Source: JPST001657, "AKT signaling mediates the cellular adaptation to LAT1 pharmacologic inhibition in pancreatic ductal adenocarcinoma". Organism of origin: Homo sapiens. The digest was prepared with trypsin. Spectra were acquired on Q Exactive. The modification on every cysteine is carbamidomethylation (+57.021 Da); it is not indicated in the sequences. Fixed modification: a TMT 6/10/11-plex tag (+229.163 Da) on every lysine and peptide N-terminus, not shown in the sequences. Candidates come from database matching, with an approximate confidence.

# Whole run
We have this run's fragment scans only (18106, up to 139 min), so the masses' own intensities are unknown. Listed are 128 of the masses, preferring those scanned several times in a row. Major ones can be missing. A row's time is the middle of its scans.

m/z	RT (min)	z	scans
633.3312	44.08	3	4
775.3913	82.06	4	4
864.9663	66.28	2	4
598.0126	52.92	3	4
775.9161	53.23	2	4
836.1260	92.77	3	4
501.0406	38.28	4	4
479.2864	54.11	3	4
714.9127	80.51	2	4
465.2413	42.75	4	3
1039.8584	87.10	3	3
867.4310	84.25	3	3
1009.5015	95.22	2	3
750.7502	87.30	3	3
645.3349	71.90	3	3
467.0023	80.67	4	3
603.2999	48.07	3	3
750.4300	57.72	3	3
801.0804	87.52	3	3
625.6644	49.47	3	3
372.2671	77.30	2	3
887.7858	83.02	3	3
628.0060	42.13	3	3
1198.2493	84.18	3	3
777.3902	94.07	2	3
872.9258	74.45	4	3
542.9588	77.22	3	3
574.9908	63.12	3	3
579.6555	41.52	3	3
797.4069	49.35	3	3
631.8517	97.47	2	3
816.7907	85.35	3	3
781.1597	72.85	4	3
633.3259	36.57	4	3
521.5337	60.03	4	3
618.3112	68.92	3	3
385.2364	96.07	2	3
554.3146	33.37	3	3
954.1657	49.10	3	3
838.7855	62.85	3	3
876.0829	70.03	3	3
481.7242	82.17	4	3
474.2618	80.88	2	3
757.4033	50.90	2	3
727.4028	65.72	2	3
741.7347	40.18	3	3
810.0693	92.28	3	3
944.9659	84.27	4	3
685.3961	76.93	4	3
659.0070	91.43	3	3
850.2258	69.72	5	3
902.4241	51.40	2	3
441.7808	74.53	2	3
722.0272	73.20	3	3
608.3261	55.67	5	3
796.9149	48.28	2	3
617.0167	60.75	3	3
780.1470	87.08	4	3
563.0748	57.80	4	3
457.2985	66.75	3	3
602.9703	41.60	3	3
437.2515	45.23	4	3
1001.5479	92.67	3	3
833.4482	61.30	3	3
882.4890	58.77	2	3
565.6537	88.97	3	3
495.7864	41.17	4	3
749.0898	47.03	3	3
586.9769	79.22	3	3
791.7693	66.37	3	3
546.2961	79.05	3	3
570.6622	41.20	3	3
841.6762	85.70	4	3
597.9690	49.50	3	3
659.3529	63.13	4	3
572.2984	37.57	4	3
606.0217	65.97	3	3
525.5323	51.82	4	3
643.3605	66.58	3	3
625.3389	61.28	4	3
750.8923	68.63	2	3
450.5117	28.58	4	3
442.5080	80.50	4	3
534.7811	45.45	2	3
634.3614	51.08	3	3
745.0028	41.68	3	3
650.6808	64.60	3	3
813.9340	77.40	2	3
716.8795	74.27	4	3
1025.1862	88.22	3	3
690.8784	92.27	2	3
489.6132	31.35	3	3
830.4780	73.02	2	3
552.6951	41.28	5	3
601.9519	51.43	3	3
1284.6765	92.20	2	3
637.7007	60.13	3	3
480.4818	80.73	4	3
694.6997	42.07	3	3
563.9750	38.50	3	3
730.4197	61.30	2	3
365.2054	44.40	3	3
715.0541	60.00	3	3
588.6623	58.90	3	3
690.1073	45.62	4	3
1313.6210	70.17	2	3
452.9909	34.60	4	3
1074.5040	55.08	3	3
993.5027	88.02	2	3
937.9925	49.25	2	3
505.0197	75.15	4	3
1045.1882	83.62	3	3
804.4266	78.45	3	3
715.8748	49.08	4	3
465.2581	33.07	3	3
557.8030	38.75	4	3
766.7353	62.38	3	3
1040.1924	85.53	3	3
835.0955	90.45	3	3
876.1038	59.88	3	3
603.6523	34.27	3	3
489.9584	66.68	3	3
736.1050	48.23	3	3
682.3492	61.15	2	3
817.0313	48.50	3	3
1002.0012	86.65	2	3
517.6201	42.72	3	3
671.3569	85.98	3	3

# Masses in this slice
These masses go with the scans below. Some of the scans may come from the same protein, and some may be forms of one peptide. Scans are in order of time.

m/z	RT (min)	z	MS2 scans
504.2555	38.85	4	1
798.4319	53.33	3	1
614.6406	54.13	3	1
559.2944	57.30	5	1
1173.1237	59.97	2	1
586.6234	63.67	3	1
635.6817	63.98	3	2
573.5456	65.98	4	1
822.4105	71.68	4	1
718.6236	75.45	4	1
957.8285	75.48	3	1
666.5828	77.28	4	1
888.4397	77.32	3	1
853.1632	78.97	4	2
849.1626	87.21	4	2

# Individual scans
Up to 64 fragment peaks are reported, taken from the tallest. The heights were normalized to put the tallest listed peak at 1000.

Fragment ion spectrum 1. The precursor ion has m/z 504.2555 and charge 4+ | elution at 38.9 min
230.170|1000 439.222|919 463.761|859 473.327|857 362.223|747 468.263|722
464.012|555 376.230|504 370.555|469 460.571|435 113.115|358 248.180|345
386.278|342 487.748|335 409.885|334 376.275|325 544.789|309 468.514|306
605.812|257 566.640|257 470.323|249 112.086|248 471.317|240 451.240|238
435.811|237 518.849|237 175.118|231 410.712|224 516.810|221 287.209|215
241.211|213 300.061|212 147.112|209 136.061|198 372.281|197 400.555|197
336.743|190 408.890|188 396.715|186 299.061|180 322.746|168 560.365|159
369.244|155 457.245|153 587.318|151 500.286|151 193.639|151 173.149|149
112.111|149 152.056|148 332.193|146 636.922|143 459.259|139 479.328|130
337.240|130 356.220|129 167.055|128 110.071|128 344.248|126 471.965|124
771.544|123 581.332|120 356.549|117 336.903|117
Plausible peptides:
* RMSSEGPPRM(ox)S(ph)PK, 0.99
Peak annotations:
- 112.086: immonium R-NH3
- 193.639: b1++
- 230.170: whole tag
- 376.275: y1
- 409.885: b9+++
- 410.712: b5++
- 439.222: b6++
- 473.327: y2
- 487.748: b7++
- 500.286: b2-NH3
- 587.318: b3-NH3
- 605.812: b9-NH3++

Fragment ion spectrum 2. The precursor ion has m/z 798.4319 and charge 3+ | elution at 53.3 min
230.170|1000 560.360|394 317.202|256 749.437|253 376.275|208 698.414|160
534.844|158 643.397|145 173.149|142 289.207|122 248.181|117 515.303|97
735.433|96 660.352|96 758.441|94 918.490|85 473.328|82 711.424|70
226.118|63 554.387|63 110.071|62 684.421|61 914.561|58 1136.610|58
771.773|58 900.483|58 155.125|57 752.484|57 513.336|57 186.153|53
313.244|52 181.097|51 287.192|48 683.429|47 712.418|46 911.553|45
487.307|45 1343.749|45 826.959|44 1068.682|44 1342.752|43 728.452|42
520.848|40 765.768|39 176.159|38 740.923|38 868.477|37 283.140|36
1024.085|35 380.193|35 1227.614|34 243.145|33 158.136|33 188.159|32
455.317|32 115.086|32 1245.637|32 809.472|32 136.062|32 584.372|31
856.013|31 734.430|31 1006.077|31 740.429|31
Plausible peptides:
* SPTPVKPTEPCT(ph)PSK, 0.99
Peak annotations:
- 230.170: whole tag
- 289.207: a1
- 317.202: b1
- 376.275: y1
- 487.307: a3
- 515.303: b3
- 534.844: b6++
- 554.387: int(PVK)
- 560.360: y3
- 643.397: y4-H3PO4
- 683.429: a5
- 698.414: b9++
- 711.424: b5
- 752.484: int(PTPVK)
- 765.768: precursor-H3PO4+++
- 826.959: b11++
- 868.477: b12-H3PO4++
- 900.483: y6-H3PO4
- 1068.682: b6
- 1227.614: y9-H3PO4

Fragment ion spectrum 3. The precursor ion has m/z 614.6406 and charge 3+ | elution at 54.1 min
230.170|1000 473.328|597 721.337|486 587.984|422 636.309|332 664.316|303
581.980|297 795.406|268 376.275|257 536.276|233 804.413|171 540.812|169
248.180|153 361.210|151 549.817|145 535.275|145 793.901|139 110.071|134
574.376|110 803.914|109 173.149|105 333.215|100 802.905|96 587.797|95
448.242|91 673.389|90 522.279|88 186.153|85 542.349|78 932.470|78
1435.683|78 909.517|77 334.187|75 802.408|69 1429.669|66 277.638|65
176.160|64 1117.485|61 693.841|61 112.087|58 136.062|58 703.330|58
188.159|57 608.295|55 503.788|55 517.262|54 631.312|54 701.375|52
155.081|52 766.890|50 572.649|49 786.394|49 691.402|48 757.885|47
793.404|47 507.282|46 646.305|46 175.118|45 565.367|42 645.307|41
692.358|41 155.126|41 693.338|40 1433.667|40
Plausible peptides:
* MSSEGPPRMS(ph)PK, 0.99
Peak annotations:
- 112.087: immonium R-NH3
- 155.081: int(GP)
- 230.170: whole tag
- 333.215: a1
- 361.210: b1
- 376.275: y1
- 448.242: b2
- 473.328: y2
- 507.282: a3
- 517.262: b3-H2O
- 535.275: b3
- 536.276: b8++
- 540.812: y8-H3PO4++
- 542.349: y3-H3PO4
- 581.980: precursor-H3PO4+++
- 636.309: b10-H3PO4++
- 646.305: b4-H2O
- 664.316: b4
- 673.389: y4-H3PO4
- 692.358: y11-H3PO4++
- 693.338: a5
- 703.330: b5-H2O
- 721.337: b5

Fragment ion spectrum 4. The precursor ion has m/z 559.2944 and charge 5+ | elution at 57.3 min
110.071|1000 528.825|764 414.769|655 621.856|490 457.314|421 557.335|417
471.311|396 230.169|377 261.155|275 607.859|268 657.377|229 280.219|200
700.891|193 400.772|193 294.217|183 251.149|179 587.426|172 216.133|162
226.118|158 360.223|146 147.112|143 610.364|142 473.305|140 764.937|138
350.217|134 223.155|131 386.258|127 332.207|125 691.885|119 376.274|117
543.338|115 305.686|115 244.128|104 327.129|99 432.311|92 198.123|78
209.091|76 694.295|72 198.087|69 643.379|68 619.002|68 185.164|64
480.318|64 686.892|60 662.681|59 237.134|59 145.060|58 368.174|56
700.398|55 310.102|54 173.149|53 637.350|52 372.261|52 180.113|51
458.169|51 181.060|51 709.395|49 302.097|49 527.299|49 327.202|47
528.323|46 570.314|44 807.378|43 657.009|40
Plausible peptides: unknown

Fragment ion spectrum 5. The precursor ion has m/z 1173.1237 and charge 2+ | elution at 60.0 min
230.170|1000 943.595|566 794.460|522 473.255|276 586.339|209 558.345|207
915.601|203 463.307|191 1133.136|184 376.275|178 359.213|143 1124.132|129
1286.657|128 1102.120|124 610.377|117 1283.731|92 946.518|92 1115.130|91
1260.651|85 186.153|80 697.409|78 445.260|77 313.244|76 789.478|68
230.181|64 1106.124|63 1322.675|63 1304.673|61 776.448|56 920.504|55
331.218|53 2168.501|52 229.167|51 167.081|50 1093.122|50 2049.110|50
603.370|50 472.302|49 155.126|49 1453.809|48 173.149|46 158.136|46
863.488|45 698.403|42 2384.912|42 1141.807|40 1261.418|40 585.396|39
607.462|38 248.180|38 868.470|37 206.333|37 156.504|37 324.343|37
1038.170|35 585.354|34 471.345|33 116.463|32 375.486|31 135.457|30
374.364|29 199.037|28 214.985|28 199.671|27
Plausible peptides:
* ENIKPNETS(ph)PSFSK, 0.98
Peak annotations:
- 230.170: whole tag
- 331.218: a1
- 359.213: b1
- 376.275: y1
- 445.260: a2
- 463.307: y2
- 473.255: b2
- 558.345: a3
- 586.339: b3
- 610.377: y3
- 697.409: y4
- 698.403: int(KPNE)
- 776.448: y5-H2O
- 794.460: y5
- 863.488: y6-H3PO4
- 915.601: a4
- 943.595: b4
- 1124.132: precursor-H3PO4++
- 1283.731: b7
- 1304.673: y10-H3PO4
- 1453.809: b9-H3PO4

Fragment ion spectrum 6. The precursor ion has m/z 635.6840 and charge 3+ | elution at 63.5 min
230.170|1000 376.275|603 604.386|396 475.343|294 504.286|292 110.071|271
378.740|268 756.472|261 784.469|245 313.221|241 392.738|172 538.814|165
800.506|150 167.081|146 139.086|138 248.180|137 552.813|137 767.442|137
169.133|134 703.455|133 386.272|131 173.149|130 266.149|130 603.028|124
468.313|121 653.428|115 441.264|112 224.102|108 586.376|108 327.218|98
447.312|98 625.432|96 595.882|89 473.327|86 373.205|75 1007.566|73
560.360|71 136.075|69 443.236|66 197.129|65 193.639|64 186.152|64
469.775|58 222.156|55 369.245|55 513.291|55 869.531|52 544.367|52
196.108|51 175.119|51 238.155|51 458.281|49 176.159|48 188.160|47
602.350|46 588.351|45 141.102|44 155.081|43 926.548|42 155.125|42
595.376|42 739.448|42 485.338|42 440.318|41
Plausible peptides:
* RVPAMPGS(ph)PVEVK, 0.99
Peak annotations:
- 155.081: int(PG)
- 169.133: int(VP-CO)
- 193.639: b1++
- 197.129: int(VP)
- 230.170: whole tag
- 327.218: b4++
- 376.275: y1
- 386.272: b1
- 392.738: b5++
- 441.264: b6++
- 468.313: b2-NH3
- 469.775: b7++
- 475.343: y2
- 485.338: b2
- 504.286: b8-H3PO4++
- 552.813: b9-H3PO4++
- 586.376: y3-H2O
- 602.350: b10-H3PO4++
- 603.028: precursor-H3PO4+++
- 604.386: y3
- 625.432: a4
- 653.428: b4
- 703.455: y4
- 756.472: a5
- 767.442: b5-NH3
- 784.469: b5
- 800.506: y5
- 869.531: y6-H3PO4
- 926.548: y7-H3PO4
- 1007.566: b8-H3PO4

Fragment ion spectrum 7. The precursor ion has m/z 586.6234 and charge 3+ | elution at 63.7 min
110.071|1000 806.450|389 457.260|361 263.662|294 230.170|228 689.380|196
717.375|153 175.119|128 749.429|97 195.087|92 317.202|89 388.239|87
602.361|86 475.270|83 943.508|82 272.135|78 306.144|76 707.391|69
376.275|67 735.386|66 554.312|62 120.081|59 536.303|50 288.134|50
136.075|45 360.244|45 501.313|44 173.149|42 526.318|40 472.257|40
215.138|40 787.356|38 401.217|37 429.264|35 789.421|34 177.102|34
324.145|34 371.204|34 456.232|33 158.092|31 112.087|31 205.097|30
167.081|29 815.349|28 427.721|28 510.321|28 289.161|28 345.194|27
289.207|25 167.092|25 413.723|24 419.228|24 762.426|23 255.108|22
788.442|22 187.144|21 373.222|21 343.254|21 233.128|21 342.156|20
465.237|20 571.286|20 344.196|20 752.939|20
Plausible peptides:
* SAS(ph)PYHGFTIVNR, 0.99
Peak annotations:
- 110.071: immonium H
- 112.087: immonium R-NH3
- 120.081: immonium F
- 136.075: immonium Y
- 158.092: y1-NH3
- 167.092: int(HG-CO)
- 175.119: y1
- 177.102: int(GF-CO)
- 187.144: int(TI-CO)
- 195.087: int(HG)
- 205.097: int(GF)
- 215.138: int(TI)
- 230.170: whole tag
- 272.135: y2-NH3
- 288.134: int(GFT-H2O)
- 289.161: y2
- 289.207: a1
- 306.144: int(GFT)
- 317.202: b1
- 342.156: int(HGF)
- 360.244: a2
- 371.204: y3-NH3
- 388.239: b2
- 419.228: int(GFTI)
- 427.721: b6-H3PO4++
- 456.232: b7-H3PO4++
- 457.260: b3-H3PO4
- 472.257: y8++
- 501.313: y4
- 554.312: b4-H3PO4
- 602.361: y5
- 717.375: b5-H3PO4
- 749.429: y6
- 787.356: a5
- 788.442: y7-H2O
- 789.421: y7-NH3
- 806.450: y7
- 815.349: b5
- 943.508: y8

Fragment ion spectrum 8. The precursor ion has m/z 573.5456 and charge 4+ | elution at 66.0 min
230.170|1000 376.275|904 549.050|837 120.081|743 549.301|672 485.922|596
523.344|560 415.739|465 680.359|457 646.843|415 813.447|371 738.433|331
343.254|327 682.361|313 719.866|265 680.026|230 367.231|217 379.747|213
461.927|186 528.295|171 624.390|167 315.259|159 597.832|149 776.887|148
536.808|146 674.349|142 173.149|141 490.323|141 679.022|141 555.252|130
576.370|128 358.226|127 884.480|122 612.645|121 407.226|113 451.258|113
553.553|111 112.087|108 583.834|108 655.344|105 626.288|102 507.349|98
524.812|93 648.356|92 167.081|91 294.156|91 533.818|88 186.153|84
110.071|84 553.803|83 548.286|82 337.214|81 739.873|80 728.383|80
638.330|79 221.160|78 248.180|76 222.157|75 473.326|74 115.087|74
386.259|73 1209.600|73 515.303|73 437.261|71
Plausible peptides:
* LFS(ph)RDAPGREDNTFK, 0.99
Peak annotations:
- 112.087: immonium R-NH3
- 120.081: immonium F
- 230.170: whole tag
- 315.259: a1
- 343.254: b1
- 358.226: b4-H3PO4++
- 376.275: y1
- 415.739: b5-H3PO4++
- 451.258: b6-H3PO4++
- 490.323: b2
- 523.344: y2
- 528.295: b8-H3PO4++
- 549.050: precursor-H3PO4++++
- 549.301: precursor-H3PO4++++ isotope
- 555.252: int(PGRED)
- 624.390: y3
- 638.330: y9-NH3++
- 646.843: y9++
- 682.361: y10++
- 728.383: b11-H3PO4++
- 738.433: y4
- 739.873: y11++

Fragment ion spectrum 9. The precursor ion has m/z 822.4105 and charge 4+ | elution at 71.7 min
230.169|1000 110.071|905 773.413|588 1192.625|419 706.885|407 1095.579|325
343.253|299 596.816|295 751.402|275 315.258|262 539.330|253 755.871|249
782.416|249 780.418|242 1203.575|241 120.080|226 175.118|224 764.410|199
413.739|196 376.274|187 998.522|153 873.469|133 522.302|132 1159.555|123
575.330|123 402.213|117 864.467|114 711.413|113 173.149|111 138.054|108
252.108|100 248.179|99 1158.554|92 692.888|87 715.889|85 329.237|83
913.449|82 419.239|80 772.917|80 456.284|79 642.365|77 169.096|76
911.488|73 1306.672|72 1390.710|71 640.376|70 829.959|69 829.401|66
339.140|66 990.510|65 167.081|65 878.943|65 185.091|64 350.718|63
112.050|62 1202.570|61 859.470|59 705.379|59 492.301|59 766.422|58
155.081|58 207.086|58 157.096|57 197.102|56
Plausible peptides:
* VSAGRGS(ph)ISSGLEFVSHNPPSEAATPPVAR, 0.70
* VS(ph)AGRGSISSGLEFVSHNPPSEAATPPVAR, 0.15
* another sequence or form, 0.15
Peak annotations, taking the likeliest candidate:
- 110.071: immonium H
- 120.080: immonium F
- 157.096: int(PS-CO)
- 167.081: int(PS-H2O)
- 175.118: y1
- 185.091: int(PS)
- 230.169: whole tag
- 252.108: int(HN)
- 329.237: b1
- 339.140: int(SHN)
- 350.718: b5++
- 413.739: b7-H3PO4++
- 522.302: y5-NH3
- 539.330: y5
- 596.816: y12++
- 640.376: y6
- 642.365: b12-H3PO4++
- 706.885: b13-H3PO4++
- 711.413: y7
- 755.871: b13++
- 780.418: b14-H3PO4++
- 829.401: b14++
- 829.959: b15-H3PO4++
- 873.469: b16-H3PO4++
- 878.943: b15++
- 911.488: y9
- 913.449: b16-H2O++
- 998.522: y10
- 1095.579: y11
- 1192.625: y12
- 1306.672: y13

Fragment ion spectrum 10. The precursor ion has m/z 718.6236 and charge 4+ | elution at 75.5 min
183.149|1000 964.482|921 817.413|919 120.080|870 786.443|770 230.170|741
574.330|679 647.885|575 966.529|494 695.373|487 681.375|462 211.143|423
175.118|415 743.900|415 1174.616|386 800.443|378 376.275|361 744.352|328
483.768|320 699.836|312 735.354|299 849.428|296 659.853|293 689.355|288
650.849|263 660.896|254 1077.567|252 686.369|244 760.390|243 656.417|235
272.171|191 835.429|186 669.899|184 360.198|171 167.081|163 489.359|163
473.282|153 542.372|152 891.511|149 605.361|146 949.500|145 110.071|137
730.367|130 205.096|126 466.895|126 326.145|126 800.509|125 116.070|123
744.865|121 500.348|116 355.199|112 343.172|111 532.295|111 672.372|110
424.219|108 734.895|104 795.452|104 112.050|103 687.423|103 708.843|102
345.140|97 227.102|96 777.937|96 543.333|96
Plausible peptides:
* RREPES(ph)PPASAPIPLFGADTIGQR, 0.99
Peak annotations:
- 120.080: immonium F
- 175.118: y1
- 183.149: int(PI-CO)
- 205.096: int(FG)
- 211.143: int(PI)
- 227.102: int(EP)
- 230.170: whole tag
- 343.172: y3-NH3
- 345.140: int(GADT)
- 360.198: y3
- 424.219: int(PPASA)
- 473.282: y4
- 483.768: b6-H3PO4++
- 532.295: b7-H3PO4++
- 542.372: b2
- 574.330: y5
- 659.853: b10-H3PO4++
- 689.355: y6
- 695.373: b11-H3PO4++
- 699.836: b10-H2O++
- 708.843: b10++
- 735.354: b11-H2O++
- 743.900: b12-H3PO4++
- 760.390: y7
- 800.443: b13-H3PO4++
- 817.413: y8
- 849.428: b13++
- 964.482: y9
- 966.529: b6-H3PO4
- 1077.567: y10
- 1174.616: y11

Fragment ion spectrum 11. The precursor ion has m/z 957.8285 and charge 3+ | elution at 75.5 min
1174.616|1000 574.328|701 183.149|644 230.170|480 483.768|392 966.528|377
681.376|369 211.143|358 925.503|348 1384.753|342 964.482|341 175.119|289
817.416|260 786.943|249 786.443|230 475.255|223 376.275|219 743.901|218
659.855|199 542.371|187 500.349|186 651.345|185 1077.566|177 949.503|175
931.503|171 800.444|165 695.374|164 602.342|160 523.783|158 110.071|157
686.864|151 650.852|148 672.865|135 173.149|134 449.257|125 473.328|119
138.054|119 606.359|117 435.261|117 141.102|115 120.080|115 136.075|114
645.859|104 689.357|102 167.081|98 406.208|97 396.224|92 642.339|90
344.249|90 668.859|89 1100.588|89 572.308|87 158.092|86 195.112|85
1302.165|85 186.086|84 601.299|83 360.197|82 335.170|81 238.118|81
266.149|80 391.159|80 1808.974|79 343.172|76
Same neutral mass as scan 10, at another charge and at about the same time. Shared peaks include scan 10's y1, y3, y5, y6, y8, y9, y10 and y11.
Plausible peptides:
* RREPES(ph)PPASAPIPLFGADTIGQR, 0.98
Peak annotations:
- 120.080: immonium F
- 158.092: y1-NH3
- 175.119: y1
- 183.149: int(PI-CO)
- 186.086: int(GQ)
- 195.112: int(PP)
- 211.143: int(PI)
- 230.170: whole tag
- 266.149: int(PPA)
- 343.172: y3-NH3
- 360.197: y3
- 391.159: int(FGAD)
- 449.257: b5++
- 483.768: b6-H3PO4++
- 542.371: b2
- 574.328: y5
- 601.299: int(PLFGAD)
- 659.855: b10-H3PO4++
- 689.357: y6
- 695.374: b11-H3PO4++
- 743.901: b12-H3PO4++
- 800.444: b13-H3PO4++
- 817.416: y8
- 964.482: y9
- 966.528: b6-H3PO4
- 1077.566: y10
- 1100.588: b19-H3PO4++
- 1174.616: y11
- 1384.753: y13

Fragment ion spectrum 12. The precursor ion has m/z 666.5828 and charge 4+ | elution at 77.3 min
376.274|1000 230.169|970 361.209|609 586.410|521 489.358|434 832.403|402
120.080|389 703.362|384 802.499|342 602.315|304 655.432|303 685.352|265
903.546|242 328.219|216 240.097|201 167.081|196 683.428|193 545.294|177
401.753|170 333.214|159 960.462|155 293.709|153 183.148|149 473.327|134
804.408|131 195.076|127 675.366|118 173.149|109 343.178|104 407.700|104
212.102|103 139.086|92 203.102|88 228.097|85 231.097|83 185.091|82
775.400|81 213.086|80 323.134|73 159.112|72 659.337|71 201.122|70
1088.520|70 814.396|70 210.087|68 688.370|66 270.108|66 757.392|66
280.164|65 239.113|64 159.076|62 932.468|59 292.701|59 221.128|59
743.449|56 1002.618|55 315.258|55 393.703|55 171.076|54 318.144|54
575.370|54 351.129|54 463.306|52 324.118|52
Plausible peptides:
* MPSGTEQQTEGTSVTFS(ph)PLK, 0.99
Peak annotations:
- 120.080: immonium F
- 159.076: int(GT)
- 167.081: int(PS-H2O)
- 185.091: int(PS)
- 201.122: int(VT)
- 203.102: int(TE-CO)
- 213.086: int(TE-H2O)
- 230.169: whole tag
- 231.097: int(TE)
- 293.709: y3++
- 328.219: y4-H3PO4++
- 333.214: a1
- 361.209: b1
- 376.274: y1
- 401.753: y5-H3PO4++
- 489.358: y2
- 545.294: b3
- 586.410: y3
- 602.315: b4
- 655.432: y4-H3PO4
- 675.366: a5
- 685.352: b5-H2O
- 703.362: b5
- 802.499: y5-H3PO4
- 804.408: a6
- 814.396: b6-H2O
- 832.403: b6
- 903.546: y6-H3PO4
- 932.468: a7
- 960.462: b7
- 1002.618: y7-H3PO4
- 1088.520: b8

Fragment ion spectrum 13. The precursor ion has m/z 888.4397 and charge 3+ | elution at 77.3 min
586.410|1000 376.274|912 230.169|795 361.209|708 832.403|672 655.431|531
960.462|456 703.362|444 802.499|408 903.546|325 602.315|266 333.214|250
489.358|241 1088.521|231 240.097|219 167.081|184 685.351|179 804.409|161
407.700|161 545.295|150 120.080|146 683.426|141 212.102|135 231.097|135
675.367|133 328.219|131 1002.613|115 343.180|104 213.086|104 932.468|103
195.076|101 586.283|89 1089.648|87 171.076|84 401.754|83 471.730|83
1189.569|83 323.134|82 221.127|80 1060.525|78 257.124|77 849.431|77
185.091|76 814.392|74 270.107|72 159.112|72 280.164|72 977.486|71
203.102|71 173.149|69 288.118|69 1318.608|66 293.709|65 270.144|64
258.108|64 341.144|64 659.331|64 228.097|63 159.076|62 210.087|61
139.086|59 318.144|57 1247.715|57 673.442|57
Same neutral mass as scan 12, in a different charge state and at about the same time. Recurring here: scan 12's b5, b6, b7, b8, y1, y2, y3 and y3++.
Plausible peptides:
* MPSGTEQQTEGTSVTFS(ph)PLK, 0.99
Peak annotations:
- 120.080: immonium F
- 159.076: int(GT)
- 167.081: int(PS-H2O)
- 185.091: int(PS)
- 203.102: int(TE-CO)
- 213.086: int(TE-H2O)
- 230.169: whole tag
- 231.097: int(TE)
- 240.097: int(EQ-H2O)
- 257.124: int(QQ)
- 258.108: int(EQ)
- 270.107: int(GTE-H2O)
- 288.118: int(GTE)
- 293.709: y3++
- 328.219: y4-H3PO4++
- 333.214: a1
- 361.209: b1
- 376.274: y1
- 401.754: y5-H3PO4++
- 489.358: y2
- 545.295: b3
- 586.410: y3
- 602.315: b4
- 655.431: y4-H3PO4
- 675.367: a5
- 685.351: b5-H2O
- 703.362: b5
- 802.499: y5-H3PO4
- 804.409: a6
- 814.392: b6-H2O
- 832.403: b6
- 903.546: y6-H3PO4
- 932.468: a7
- 960.462: b7
- 1002.613: y7-H3PO4
- 1060.525: a8
- 1088.521: b8
- 1089.648: y8-H3PO4
- 1189.569: b9
- 1247.715: y10-H3PO4
- 1318.608: b10

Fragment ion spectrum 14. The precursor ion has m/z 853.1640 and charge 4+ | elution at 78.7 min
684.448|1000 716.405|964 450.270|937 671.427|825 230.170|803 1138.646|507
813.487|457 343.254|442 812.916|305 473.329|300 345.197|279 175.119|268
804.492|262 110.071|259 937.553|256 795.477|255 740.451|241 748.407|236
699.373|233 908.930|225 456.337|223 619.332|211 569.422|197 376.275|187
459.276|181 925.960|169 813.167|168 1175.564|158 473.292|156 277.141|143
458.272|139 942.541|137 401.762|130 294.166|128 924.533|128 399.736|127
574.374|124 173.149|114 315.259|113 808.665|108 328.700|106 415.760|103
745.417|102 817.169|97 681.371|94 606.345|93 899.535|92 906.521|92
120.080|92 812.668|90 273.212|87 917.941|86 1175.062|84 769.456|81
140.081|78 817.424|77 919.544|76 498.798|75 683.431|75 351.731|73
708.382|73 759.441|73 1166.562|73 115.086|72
Plausible peptides:
* DKQS(ph)PSQANGCSDHRPIDILEM(ox)LSR at M+1, 0.30
* DKQSPSQAN(deam)GCS(ph)DHRPIDILEM(ox)LSR, 0.10
* another sequence or form, 0.60
Peak annotations, taking the likeliest candidate:
- 110.071: immonium H
- 175.119: y1
- 230.170: whole tag
- 345.197: b1
- 351.731: b2++
- 415.760: b3++
- 450.270: b4-H3PO4++
- 458.272: y4-CH4SO
- 498.798: b5-H3PO4++
- 606.345: b7-H3PO4++
- 684.448: b2-H2O
- 716.405: y12-CH4SO++
- 748.407: y12++
- 813.487: b3-NH3
- 899.535: b4-H3PO4
- 1138.646: y10-CH4SO

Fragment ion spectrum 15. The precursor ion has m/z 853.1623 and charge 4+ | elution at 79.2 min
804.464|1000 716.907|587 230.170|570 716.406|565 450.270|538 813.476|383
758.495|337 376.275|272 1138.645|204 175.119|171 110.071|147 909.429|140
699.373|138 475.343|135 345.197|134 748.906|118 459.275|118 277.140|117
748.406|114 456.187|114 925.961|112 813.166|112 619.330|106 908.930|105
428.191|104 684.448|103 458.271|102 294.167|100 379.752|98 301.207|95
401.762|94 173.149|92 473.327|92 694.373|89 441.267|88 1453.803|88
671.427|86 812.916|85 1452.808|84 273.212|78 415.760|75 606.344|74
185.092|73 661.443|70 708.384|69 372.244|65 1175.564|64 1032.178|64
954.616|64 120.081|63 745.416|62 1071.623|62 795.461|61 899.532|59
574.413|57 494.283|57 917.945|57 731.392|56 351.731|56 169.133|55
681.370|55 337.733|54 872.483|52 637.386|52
Plausible peptides:
* DKQS(ph)PSQANGCSDHRPIDILEM(ox)LSR at M+1, 0.30
* DKQSPSQAN(deam)GCS(ph)DHRPIDILEM(ox)LSR, 0.15
* another sequence or form, 0.55
Peak annotations, taking the likeliest candidate:
- 110.071: immonium H
- 175.119: y1
- 230.170: whole tag
- 345.197: b1
- 351.731: b2++
- 415.760: b3++
- 450.270: b4-H3PO4++
- 458.271: y4-CH4SO
- 606.344: b7-H3PO4++
- 684.448: b2-H2O
- 716.406: y12-CH4SO++
- 716.907: y12-CH4SO++ isotope
- 748.406: y12++
- 748.906: y12++ isotope
- 899.532: b4-H3PO4
- 1138.645: y10-CH4SO

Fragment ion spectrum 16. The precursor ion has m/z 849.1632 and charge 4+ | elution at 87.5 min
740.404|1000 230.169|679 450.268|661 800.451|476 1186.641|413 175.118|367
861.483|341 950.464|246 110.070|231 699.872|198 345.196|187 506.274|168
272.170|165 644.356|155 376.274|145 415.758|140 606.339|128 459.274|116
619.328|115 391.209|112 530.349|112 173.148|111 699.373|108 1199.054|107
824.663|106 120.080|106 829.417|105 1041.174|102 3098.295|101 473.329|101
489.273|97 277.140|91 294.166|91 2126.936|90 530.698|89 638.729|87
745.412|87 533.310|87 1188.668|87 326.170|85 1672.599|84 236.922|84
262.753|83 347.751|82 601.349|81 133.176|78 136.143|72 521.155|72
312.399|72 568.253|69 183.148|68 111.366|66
Plausible peptides:
* DKQSPS(ph)QAN(deam)GCSDHRPIDILEMLSR, 0.65
* DKQS(ph)PSQANGCSDHRPIDILEMLSR at M+1, 0.15
* DKQSPS(ph)QANGCSDHRPIDILEMLSR at M+1, 0.05
Peak annotations, taking the likeliest candidate:
- 110.070: immonium H
- 175.118: y1
- 230.169: whole tag
- 294.166: int(HR)
- 326.170: int(PID)
- 345.196: b1
- 415.758: b3++
- 450.268: b4-H2O++
- 459.274: b4++
- 506.274: y4
- 606.339: b7-H3PO4++
- 699.373: b9-H3PO4++
- 740.404: y12++
- 824.663: precursor-H3PO4++++
- 861.483: y7
- 1186.641: y10

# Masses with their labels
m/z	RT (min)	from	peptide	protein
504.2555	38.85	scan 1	RMSSEGPPRM(ox)S(ph)PK	ATXN2
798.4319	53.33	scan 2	SPTPVKPTEPCT(ph)PSK	BCORL1
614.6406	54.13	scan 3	MSSEGPPRMS(ph)PK	ATXN2
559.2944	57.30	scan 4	unassigned	-
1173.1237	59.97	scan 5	ENIKPNETS(ph)PSFSK	ATXN2
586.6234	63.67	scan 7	SAS(ph)PYHGFTIVNR	DCP1A
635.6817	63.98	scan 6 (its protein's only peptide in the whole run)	RVPAMPGS(ph)PVEVK	CBFA2T2 (rests on one peptide)
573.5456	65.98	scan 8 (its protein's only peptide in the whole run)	LFS(ph)RDAPGREDNTFK	MBP (rests on one peptide)
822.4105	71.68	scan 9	VSAGRGS(ph)ISSGLEFVSHNPPSEAATPPVAR (site uncertain)	ATXN2
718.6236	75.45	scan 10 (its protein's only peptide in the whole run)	RREPES(ph)PPASAPIPLFGADTIGQR	TTC28 (rests on one peptide)
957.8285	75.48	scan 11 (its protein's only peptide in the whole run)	RREPES(ph)PPASAPIPLFGADTIGQR	TTC28 (rests on one peptide)
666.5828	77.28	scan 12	MPSGTEQQTEGTSVTFS(ph)PLK	BCORL1
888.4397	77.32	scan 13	MPSGTEQQTEGTSVTFS(ph)PLK	BCORL1
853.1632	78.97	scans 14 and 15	DKQS(ph)PSQANGCSDHRPIDILEM(ox)LSR at M+1 (only a guess)	DCP1A, if the peptide is right
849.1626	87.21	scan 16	DKQSPS(ph)QAN(deam)GCSDHRPIDILEMLSR (modification uncertain)	DCP1A

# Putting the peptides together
- Scans 1, 3, 5 and 9: 4 peptides of Ataxin-2 (ATXN2, Q99700). These scans cover residues 614-626, 636-665 and 764-777 of its 1313 residues.
- Scans 2, 12 and 13: 2 peptides of BCL-6 corepressor-like protein 1 (BCORL1, Q5H9F3). These scans cover residues 583-602 and 1450-1464 of its 1785 residues.
- Scans 7 and 16: 2 peptides of mRNA-decapping enzyme 1A (DCP1A, Q9NPI6). These scans cover residues 60-72 and 139-163 of its 582 residues. Scans 14 and 15 may belong here too.